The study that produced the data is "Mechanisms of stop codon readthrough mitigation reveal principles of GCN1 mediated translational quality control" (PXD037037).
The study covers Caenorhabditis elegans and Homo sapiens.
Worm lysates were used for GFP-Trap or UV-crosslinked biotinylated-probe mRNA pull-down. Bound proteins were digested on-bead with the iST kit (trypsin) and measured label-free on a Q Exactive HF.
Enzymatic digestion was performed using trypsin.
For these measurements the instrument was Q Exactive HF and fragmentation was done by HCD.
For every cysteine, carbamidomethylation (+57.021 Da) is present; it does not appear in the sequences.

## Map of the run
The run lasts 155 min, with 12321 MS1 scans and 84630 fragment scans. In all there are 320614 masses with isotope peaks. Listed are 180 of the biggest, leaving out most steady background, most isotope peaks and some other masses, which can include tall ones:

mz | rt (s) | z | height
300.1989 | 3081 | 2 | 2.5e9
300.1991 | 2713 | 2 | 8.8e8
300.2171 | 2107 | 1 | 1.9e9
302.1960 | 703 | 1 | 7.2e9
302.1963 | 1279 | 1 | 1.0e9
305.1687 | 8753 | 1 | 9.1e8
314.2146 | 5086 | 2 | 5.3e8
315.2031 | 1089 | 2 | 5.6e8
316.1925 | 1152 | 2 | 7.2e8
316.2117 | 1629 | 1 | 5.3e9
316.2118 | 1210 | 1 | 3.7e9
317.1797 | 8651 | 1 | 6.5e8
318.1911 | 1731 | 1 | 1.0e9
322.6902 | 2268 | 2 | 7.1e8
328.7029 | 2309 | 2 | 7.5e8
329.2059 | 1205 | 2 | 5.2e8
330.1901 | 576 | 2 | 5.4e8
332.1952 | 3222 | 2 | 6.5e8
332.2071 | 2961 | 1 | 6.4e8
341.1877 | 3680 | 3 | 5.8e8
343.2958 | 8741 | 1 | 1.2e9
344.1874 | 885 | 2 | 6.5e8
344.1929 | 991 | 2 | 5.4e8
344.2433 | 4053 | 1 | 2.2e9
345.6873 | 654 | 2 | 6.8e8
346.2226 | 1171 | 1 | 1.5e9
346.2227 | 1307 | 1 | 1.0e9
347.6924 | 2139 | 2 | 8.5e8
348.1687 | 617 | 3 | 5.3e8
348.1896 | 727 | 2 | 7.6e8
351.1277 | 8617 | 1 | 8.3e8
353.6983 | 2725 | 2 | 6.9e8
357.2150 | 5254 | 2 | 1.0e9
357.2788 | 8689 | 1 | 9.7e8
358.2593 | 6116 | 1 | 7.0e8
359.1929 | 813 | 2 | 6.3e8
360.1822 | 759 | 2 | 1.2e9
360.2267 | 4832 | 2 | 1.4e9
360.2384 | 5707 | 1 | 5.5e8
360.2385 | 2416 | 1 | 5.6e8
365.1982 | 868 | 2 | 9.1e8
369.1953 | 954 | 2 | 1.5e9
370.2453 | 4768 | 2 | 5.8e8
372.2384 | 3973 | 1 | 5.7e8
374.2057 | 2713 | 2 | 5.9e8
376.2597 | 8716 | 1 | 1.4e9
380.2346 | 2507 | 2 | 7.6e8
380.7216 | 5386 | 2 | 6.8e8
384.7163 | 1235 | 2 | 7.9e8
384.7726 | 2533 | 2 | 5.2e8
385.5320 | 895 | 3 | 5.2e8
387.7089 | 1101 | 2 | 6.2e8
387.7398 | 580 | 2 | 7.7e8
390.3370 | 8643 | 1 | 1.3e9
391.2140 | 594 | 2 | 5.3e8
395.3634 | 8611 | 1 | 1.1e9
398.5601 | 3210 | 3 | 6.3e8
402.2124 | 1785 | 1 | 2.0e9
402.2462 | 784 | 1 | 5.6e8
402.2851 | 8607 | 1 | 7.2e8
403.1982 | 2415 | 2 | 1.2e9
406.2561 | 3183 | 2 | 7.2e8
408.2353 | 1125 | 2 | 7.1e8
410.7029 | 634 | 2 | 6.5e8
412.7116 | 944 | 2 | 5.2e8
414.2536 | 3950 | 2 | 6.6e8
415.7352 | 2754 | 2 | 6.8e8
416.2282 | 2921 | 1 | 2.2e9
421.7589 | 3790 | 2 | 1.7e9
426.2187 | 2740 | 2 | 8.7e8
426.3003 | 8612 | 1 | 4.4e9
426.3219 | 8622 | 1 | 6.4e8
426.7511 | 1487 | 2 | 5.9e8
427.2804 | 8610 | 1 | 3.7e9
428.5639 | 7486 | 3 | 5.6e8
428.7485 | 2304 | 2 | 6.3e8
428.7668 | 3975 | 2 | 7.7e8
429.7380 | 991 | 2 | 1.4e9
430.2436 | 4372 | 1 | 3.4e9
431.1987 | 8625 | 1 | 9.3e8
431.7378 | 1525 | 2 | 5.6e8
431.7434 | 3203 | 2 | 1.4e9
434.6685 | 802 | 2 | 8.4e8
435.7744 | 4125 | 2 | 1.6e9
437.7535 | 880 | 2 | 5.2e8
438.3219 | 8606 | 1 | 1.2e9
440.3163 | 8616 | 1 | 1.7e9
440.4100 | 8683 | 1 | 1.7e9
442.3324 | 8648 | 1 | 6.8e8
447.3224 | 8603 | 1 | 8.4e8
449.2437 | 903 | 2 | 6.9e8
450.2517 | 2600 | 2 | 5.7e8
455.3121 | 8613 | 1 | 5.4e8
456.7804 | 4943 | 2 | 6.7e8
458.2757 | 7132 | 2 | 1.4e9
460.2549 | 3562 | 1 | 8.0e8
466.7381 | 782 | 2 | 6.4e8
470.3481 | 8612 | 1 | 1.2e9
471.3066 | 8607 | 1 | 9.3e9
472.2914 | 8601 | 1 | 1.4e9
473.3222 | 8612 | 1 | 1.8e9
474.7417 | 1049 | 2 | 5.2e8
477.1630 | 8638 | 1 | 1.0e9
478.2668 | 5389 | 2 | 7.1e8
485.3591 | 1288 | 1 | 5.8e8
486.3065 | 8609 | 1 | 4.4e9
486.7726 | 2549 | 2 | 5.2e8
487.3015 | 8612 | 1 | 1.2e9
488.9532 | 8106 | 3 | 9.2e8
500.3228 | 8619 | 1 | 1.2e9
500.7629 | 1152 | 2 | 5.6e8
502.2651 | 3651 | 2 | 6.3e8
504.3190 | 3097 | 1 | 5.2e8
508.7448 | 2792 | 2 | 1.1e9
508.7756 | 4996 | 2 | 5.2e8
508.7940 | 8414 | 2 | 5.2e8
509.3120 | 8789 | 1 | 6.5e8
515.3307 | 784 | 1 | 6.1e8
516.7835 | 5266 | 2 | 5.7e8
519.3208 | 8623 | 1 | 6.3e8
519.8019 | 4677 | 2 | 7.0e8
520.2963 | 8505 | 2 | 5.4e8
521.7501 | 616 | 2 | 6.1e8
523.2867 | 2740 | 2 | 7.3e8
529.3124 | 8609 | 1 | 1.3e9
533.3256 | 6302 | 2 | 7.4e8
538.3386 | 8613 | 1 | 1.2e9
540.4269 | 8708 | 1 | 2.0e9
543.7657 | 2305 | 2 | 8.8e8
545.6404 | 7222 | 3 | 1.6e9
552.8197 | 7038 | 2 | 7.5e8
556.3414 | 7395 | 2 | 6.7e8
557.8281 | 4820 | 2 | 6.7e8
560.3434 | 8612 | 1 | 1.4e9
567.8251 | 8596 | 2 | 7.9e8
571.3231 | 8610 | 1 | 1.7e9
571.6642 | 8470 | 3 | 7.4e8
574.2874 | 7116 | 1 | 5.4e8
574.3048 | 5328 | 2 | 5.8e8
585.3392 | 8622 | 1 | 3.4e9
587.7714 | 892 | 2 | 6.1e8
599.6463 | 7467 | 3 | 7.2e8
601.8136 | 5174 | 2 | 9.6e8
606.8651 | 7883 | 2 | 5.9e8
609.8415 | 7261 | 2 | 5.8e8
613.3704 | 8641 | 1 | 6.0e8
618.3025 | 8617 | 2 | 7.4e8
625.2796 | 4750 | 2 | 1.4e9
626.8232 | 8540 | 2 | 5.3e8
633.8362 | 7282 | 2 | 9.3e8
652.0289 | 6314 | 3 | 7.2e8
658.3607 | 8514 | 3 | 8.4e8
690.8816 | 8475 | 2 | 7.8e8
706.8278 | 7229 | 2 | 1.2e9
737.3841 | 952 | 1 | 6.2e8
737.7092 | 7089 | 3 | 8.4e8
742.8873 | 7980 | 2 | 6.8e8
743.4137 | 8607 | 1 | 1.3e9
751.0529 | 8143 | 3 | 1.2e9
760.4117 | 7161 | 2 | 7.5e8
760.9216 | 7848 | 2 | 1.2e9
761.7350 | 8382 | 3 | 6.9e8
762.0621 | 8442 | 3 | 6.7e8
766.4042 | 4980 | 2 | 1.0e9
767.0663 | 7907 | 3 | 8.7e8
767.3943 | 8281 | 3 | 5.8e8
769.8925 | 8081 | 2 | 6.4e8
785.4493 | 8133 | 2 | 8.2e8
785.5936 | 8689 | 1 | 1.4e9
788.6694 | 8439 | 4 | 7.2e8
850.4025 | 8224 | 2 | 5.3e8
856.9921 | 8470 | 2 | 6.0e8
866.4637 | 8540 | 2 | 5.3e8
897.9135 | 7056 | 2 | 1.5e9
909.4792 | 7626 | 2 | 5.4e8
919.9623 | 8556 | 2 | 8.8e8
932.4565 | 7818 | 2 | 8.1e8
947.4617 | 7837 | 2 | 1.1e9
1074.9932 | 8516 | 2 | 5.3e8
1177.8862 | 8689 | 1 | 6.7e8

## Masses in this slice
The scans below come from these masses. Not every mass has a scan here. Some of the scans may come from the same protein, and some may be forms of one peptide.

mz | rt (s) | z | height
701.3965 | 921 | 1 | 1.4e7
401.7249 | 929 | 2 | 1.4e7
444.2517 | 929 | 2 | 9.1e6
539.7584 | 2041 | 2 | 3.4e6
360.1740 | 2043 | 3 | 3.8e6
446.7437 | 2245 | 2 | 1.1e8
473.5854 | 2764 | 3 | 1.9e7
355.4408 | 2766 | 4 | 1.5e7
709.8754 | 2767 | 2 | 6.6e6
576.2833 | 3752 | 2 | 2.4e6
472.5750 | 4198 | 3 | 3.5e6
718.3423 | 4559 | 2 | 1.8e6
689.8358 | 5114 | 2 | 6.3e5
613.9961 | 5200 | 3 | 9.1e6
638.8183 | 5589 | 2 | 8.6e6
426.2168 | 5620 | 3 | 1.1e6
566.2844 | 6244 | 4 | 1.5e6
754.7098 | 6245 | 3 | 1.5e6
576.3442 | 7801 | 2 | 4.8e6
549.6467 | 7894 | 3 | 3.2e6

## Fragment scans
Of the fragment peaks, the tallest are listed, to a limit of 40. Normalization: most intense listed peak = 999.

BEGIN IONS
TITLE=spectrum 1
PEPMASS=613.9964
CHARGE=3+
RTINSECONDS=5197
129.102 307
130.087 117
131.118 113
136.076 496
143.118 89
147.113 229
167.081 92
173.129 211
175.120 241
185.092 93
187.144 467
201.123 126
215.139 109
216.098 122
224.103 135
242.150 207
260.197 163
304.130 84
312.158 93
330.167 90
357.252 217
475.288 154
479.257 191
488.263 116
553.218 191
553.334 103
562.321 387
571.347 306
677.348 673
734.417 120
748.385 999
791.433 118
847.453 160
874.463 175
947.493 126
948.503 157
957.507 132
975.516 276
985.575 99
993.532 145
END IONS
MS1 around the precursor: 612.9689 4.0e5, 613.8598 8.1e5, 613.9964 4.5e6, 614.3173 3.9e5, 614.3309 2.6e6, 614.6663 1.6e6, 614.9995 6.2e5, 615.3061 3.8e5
Likeliest peptide: not identified

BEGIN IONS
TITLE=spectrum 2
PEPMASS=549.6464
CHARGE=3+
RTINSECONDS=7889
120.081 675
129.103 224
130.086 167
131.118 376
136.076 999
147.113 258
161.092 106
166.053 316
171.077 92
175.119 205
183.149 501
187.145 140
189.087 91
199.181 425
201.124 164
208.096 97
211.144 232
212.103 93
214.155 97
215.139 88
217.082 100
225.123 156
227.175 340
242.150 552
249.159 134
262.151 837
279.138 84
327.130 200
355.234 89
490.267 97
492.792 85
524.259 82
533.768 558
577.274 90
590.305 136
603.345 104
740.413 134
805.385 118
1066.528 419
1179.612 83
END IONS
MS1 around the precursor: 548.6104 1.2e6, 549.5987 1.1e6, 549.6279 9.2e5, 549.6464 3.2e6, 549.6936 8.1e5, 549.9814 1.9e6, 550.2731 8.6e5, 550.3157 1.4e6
Likeliest peptide: LQIILPNDHILDSR (0.99)
Peak assignments: 175.119 = y1, 214.155 = a2, 225.123 = b2-NH3, 242.150 = b2, 262.151 = y2, 327.130 = internal PND, 355.234 = b3, 490.267 = y4, 533.768 = y9^2+, 577.274 = internal PNDHI, 590.305 = y10^2+, 603.345 = y5, 1066.528 = y9, 1179.612 = y10

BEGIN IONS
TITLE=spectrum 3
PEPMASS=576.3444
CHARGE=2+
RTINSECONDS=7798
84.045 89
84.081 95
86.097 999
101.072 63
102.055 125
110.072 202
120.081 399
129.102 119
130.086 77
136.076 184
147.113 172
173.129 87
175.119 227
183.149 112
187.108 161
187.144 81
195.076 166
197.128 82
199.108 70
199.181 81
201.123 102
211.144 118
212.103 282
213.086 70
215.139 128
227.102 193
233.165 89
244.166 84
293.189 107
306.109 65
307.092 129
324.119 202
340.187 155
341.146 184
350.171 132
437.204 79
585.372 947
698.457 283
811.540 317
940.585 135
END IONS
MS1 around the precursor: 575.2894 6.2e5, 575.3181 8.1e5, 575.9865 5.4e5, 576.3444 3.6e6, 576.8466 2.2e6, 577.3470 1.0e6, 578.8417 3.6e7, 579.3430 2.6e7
Likeliest peptide: NPELLPLISR (0.99)
Peak assignments: 84.045 = E-H2O immonium, 86.097 = L/I immonium, 102.055 = E immonium, 173.129 = internal IS-CO, 175.119 = y1, 183.149 = internal LP-CO, 195.076 = b2-NH3, 199.108 = internal PE-CO, 201.123 = internal IS, 211.144 = internal LP, 212.103 = b2, 227.102 = internal PE, 293.189 = y5^2+, 324.119 = b3-NH3, 340.187 = internal PEL, 341.146 = b3, 437.204 = b4-NH3, 585.372 = y5, 698.457 = y6, 811.540 = y7, 940.585 = y8

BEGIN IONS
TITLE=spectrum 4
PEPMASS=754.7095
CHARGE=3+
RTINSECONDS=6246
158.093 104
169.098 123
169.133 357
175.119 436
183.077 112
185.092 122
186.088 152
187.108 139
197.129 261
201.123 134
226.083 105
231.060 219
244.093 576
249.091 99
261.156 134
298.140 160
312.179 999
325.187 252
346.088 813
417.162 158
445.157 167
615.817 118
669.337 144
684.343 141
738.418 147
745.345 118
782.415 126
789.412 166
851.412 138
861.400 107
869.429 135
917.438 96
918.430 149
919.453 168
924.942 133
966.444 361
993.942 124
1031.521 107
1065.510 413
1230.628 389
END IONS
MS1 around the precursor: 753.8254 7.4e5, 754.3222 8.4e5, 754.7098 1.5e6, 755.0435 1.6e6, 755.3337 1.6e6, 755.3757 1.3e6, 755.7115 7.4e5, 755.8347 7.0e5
Likeliest peptide: (ac)-SAPVQCPIHPDVHLIEDHR (0.99)
Peak assignments: 158.093 = y1-NH3, 175.119 = y1, 183.077 = b2-H2O, 298.140 = b3, 312.179 = y2, 325.187 = internal PVQ, 615.817 = y10^2+, 669.337 = y5, 684.343 = y11^2+, 782.415 = y6, 789.412 = y13^2+, 869.429 = y14^2+, 924.942 = y15-NH3^2+, 1031.521 = y17^2+, 1230.628 = y10

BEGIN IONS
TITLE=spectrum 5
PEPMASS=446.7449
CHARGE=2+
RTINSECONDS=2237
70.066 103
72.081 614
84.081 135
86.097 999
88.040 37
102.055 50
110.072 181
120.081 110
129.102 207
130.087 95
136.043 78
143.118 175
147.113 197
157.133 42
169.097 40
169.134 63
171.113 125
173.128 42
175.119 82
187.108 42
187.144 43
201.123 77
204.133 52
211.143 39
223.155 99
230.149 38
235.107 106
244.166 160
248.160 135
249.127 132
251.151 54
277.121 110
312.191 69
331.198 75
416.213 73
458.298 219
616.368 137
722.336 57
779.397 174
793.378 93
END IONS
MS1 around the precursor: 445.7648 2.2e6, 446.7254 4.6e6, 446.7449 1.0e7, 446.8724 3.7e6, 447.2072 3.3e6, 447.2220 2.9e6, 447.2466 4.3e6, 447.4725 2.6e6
Likeliest peptide: IM(diox)SAPLTK (0.90)
Peak assignments: 70.066 = P immonium, 84.081 = K-NH3 immonium, 86.097 = L/I immonium, 129.102 = y1-H2O, 130.087 = y1-NH3, 147.113 = y1, 169.097 = internal AP, 211.143 = internal PL, 230.149 = y2-H2O, 248.160 = y2, 249.127 = a2, 277.121 = b2, 312.191 = internal PLT, 458.298 = y4, 616.368 = y6, 779.397 = y7

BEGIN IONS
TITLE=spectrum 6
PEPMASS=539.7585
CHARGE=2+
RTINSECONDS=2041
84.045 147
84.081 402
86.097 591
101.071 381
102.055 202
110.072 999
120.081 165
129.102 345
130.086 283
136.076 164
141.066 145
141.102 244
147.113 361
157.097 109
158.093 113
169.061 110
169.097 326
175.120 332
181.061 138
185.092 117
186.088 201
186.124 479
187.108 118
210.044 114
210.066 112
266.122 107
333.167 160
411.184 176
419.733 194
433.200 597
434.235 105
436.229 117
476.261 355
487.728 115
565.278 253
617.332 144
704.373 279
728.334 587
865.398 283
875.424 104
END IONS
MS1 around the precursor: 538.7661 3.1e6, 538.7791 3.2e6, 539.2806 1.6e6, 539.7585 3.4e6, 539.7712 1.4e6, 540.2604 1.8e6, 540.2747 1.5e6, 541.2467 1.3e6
Likeliest peptide: NVHYENFR (0.90)
Peak assignments: 84.045 = E-H2O immonium, 102.055 = E immonium, 110.072 = H immonium, 120.081 = F immonium, 136.076 = Y immonium, 158.093 = y1-NH3, 175.120 = y1, 186.124 = a2, 333.167 = b3-H2O, 433.200 = y6^2+, 436.229 = y3, 565.278 = y4, 728.334 = y5, 865.398 = y6

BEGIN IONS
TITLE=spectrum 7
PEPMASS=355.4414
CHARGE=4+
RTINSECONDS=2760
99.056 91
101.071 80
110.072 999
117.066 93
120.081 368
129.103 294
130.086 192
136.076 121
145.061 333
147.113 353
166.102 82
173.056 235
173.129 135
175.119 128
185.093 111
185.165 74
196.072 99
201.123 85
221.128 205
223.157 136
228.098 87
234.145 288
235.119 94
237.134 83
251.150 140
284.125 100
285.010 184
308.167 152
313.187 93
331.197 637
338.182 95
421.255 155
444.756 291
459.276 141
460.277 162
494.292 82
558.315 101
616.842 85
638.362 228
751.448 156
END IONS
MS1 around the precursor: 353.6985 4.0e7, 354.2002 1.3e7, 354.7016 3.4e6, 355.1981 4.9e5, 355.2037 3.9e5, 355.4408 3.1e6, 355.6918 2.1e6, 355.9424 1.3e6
Likeliest peptide: AN(deam)GSTVHIGIHPSK (0.98)
Peak assignments: 110.072 = H immonium, 117.066 = internal GS-CO, 129.103 = y1-H2O, 130.086 = y1-NH3, 145.061 = internal GS, 147.113 = y1, 166.102 = y3^2+, 173.056 = internal N(deam)G, 173.129 = internal TV-CO, 185.093 = internal PS, 201.123 = internal TV, 234.145 = y2, 235.119 = internal HP, 237.134 = internal VH, 251.150 = y7^3+, 313.187 = y3-H2O, 331.197 = y3, 338.182 = internal TVH, 421.255 = internal HIGI, 444.756 = y8^2+, 494.292 = y9^2+, 616.842 = y12^2+, 638.362 = y6, 751.448 = y7

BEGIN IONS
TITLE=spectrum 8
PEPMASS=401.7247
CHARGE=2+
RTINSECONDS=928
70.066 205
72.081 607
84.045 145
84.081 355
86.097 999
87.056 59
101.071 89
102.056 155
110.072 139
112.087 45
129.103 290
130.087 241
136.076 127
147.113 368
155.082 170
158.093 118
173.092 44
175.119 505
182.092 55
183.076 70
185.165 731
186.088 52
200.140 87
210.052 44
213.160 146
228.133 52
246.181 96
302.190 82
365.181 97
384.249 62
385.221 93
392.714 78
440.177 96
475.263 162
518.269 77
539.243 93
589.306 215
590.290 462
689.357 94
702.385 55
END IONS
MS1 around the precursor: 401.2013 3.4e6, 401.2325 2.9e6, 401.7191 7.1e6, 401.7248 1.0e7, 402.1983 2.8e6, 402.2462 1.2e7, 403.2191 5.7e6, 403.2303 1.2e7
Likeliest peptide: LVDQTAR (0.95)
Peak assignments: 72.081 = V immonium, 84.045 = Q-NH3 immonium, 86.097 = L/I immonium, 101.071 = Q immonium, 112.087 = R-NH3 immonium, 155.082 = internal TA-H2O, 158.093 = y1-NH3, 173.092 = internal TA, 175.119 = y1, 185.165 = a2, 213.160 = b2, 475.263 = y4, 590.290 = y5, 689.357 = y6

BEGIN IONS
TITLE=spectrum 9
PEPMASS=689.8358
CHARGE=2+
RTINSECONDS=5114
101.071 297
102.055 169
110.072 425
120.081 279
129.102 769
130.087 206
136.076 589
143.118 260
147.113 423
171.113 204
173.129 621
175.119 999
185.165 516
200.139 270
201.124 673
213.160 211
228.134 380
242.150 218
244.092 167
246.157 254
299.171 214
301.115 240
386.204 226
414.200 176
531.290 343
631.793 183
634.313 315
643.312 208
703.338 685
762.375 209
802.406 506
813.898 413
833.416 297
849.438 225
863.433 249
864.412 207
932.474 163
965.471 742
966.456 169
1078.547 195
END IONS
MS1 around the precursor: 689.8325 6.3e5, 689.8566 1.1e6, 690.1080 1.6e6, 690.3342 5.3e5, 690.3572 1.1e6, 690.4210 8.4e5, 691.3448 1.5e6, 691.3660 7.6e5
Likeliest peptide: GDAGLYVGDIQDR (0.99)
Peak assignments: 101.071 = Q immonium, 136.076 = Y immonium, 175.119 = y1, 242.150 = internal AGL, 244.092 = b3, 301.115 = b4, 386.204 = a5, 414.200 = b5, 531.290 = y4, 703.338 = y6, 802.406 = y7, 965.471 = y8, 1078.547 = y9

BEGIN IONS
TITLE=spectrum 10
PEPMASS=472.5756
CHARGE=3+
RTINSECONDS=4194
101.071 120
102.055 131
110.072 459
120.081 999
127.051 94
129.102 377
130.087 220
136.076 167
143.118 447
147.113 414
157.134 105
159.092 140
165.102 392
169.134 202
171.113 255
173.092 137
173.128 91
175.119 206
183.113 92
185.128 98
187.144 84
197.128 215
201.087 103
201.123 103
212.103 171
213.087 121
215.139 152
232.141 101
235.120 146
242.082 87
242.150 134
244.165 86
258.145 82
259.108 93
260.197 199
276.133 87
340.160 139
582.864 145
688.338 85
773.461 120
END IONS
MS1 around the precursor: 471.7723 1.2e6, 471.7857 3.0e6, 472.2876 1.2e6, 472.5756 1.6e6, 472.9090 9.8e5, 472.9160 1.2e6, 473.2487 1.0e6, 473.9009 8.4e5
Likeliest peptide: FQPNQIQEHFK (0.90)
Peak assignments: 101.071 = Q immonium, 102.055 = E immonium, 110.072 = H immonium, 120.081 = F immonium, 129.102 = y1-H2O, 130.087 = y1-NH3, 147.113 = y1, 259.108 = b2-NH3, 276.133 = b2, 340.160 = internal QPN, 688.338 = y5

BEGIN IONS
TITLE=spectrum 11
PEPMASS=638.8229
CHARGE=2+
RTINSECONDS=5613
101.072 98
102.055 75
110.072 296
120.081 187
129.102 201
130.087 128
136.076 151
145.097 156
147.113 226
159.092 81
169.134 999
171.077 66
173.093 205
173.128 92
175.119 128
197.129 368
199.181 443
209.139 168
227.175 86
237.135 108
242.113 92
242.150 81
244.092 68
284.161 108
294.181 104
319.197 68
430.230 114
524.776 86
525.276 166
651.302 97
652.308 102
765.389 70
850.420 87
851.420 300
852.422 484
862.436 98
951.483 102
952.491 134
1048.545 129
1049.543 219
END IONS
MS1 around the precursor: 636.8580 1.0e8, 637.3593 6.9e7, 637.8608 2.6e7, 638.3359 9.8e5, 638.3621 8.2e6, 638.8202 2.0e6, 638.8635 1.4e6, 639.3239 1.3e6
Likeliest peptide: HVENLFGADFK (0.90)
Peak assignments: 102.055 = E immonium, 110.072 = H immonium, 120.081 = F immonium, 129.102 = y1-H2O, 130.087 = y1-NH3, 147.113 = y1, 209.139 = a2, 237.135 = b2, 244.092 = internal GAD, 294.181 = y2, 850.420 = b8-H2O, 851.420 = b8-NH3

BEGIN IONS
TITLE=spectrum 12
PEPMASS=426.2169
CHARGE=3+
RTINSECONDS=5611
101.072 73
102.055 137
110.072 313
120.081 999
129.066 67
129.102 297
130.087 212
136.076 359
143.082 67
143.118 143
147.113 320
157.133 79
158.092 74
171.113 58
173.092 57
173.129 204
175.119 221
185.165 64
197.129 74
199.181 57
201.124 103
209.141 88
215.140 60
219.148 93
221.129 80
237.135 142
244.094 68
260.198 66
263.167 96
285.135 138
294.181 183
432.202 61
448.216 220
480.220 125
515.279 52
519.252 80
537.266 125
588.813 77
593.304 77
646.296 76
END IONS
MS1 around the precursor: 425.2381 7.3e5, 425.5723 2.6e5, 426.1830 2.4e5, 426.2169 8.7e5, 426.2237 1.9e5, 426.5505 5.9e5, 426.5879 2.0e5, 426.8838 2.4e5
Same neutral mass as scan 11, at another charge and at about the same time. The peaks in common include scan 11's b2, y1 and y2.
Likeliest peptide: HVENLFGADFK (0.99)
Peak assignments: 101.072 = internal GA-CO, 102.055 = E immonium, 110.072 = H immonium, 120.081 = F immonium, 129.066 = internal GA, 129.102 = y1-H2O, 130.087 = y1-NH3, 147.113 = y1, 209.141 = a2, 237.135 = b2, 244.094 = internal EN, 294.181 = y2, 480.220 = b4, 519.252 = y5-H2O, 537.266 = y5, 593.304 = b5

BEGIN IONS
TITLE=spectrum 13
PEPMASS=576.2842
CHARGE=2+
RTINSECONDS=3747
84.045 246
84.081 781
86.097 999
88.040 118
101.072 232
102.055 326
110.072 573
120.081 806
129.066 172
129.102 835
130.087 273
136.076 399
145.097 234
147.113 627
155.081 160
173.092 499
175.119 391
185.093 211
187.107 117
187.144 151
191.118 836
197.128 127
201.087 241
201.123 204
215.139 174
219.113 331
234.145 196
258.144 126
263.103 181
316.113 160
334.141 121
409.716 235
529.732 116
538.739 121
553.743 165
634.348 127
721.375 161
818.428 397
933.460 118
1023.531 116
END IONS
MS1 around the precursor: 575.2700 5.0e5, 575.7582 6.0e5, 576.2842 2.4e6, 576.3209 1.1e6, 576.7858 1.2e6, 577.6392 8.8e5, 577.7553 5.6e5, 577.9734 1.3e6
Likeliest peptide: AFDPSSASIEK (0.99)
Peak assignments: 84.045 = E-H2O immonium, 84.081 = K-NH3 immonium, 86.097 = L/I immonium, 88.040 = D immonium, 102.055 = E immonium, 120.081 = F immonium, 129.102 = y1-H2O, 130.087 = y1-NH3, 147.113 = y1, 185.093 = internal PS, 191.118 = a2, 201.123 = internal SI, 219.113 = b2, 258.144 = y2-H2O, 263.103 = internal FD, 334.141 = b3, 409.716 = y8^2+, 634.348 = y6, 721.375 = y7, 818.428 = y8, 933.460 = y9

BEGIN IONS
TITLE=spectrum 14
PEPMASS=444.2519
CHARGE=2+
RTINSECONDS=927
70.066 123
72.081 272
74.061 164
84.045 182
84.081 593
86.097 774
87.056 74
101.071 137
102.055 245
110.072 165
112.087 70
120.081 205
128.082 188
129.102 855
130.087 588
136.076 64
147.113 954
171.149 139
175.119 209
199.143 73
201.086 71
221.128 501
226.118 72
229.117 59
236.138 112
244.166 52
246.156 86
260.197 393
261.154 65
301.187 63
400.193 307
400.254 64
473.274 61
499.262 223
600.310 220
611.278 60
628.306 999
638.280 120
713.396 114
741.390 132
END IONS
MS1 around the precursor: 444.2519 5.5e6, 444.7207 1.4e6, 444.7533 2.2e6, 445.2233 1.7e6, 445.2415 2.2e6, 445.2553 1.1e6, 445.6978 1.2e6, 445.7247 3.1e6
Likeliest peptide: RQDVEIK (0.55)
Peak assignments: 72.081 = V immonium, 84.045 = E-H2O immonium, 84.081 = K-NH3 immonium, 86.097 = L/I immonium, 101.071 = Q immonium, 102.055 = E immonium, 112.087 = R-NH3 immonium, 129.102 = y1-H2O, 130.087 = y1-NH3, 147.113 = y1, 229.117 = internal VE, 260.197 = y2, 400.193 = b3, 499.262 = b4, 600.310 = a5, 611.278 = b5-NH3, 628.306 = b5, 713.396 = a6, 741.390 = b6

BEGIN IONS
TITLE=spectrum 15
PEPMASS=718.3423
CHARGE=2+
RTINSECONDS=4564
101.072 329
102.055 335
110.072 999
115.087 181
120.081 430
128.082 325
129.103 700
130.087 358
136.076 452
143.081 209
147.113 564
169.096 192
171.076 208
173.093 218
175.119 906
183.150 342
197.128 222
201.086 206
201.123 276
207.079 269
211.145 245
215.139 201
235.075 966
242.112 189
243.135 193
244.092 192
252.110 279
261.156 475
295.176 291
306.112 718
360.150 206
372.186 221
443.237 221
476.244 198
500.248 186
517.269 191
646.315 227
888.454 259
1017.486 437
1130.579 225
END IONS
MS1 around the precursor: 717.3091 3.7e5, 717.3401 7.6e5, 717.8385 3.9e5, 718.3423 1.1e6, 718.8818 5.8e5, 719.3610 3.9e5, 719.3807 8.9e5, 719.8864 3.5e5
Likeliest peptide: M(ox)SALEELEQQNK (0.99)
Peak assignments: 101.072 = Q immonium, 102.055 = E immonium, 129.103 = y1-H2O, 130.087 = y1-NH3, 147.113 = y1, 171.076 = b2-CH4SO, 207.079 = a2, 235.075 = b2, 242.112 = b3-CH4SO, 261.156 = y2, 306.112 = b3, 372.186 = y3-NH3, 500.248 = y4-NH3, 517.269 = y4, 646.315 = y5, 1017.486 = y8, 1130.579 = y9

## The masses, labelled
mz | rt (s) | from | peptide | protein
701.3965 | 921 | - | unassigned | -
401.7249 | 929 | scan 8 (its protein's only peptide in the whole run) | LVDQTAR | snrp-3 (rests on one peptide)
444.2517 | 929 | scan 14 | RQDVEIK (uncertain) | -
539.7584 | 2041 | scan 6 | NVHYENFR | unc-59
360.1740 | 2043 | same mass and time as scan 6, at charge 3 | NVHYENFR | unc-59
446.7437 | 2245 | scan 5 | IM(diox)SAPLTK | rpl-26
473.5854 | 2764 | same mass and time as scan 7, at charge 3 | AN(deam)GSTVHIGIHPSK | rpl-26
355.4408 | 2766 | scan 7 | AN(deam)GSTVHIGIHPSK | rpl-26
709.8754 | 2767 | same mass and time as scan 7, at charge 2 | AN(deam)GSTVHIGIHPSK | rpl-26
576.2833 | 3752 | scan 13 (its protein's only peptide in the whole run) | AFDPSSASIEK | eat-17 (rests on one peptide)
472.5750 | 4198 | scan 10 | FQPNQIQEHFK | VWFA domain-containing protein (Q22482)
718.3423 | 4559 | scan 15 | M(ox)SALEELEQQNK | unc-59
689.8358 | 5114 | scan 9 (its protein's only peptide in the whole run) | GDAGLYVGDIQDR | dsh-2 (rests on one peptide)
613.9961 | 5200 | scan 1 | unassigned | -
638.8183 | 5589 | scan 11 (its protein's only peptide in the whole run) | HVENLFGADFK | mrpl-30 (rests on one peptide)
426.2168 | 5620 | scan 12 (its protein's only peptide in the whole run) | HVENLFGADFK | mrpl-30 (rests on one peptide)
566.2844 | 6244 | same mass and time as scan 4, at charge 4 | (ac)-SAPVQCPIHPDVHLIEDHR | ttb-1
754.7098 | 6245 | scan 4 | (ac)-SAPVQCPIHPDVHLIEDHR | ttb-1
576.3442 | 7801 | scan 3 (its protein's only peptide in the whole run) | NPELLPLISR | Cation efflux protein cytoplasmic domain-containing protein (Q3V5H6) (rests on one peptide)
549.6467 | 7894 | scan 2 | LQIILPNDHILDSR | VWFA domain-containing protein (Q22482)

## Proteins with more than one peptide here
- Scans 2 and 10: 2 peptides of VWFA domain-containing protein (CELE_T14B4.3, Q22482). These scans cover residues 19-32 and 97-107 of its 296 residues.
- Scans 5 and 7: 2 peptides of Large ribosomal subunit protein uL24 (rpl-26, Q19869). These scans cover residues 29-36 and 89-102 of its 142 residues.
- Scans 6 and 15: 2 peptides of Septin (unc-59, Q9U334). These scans cover residues 304-311 and 368-379 of its 459 residues.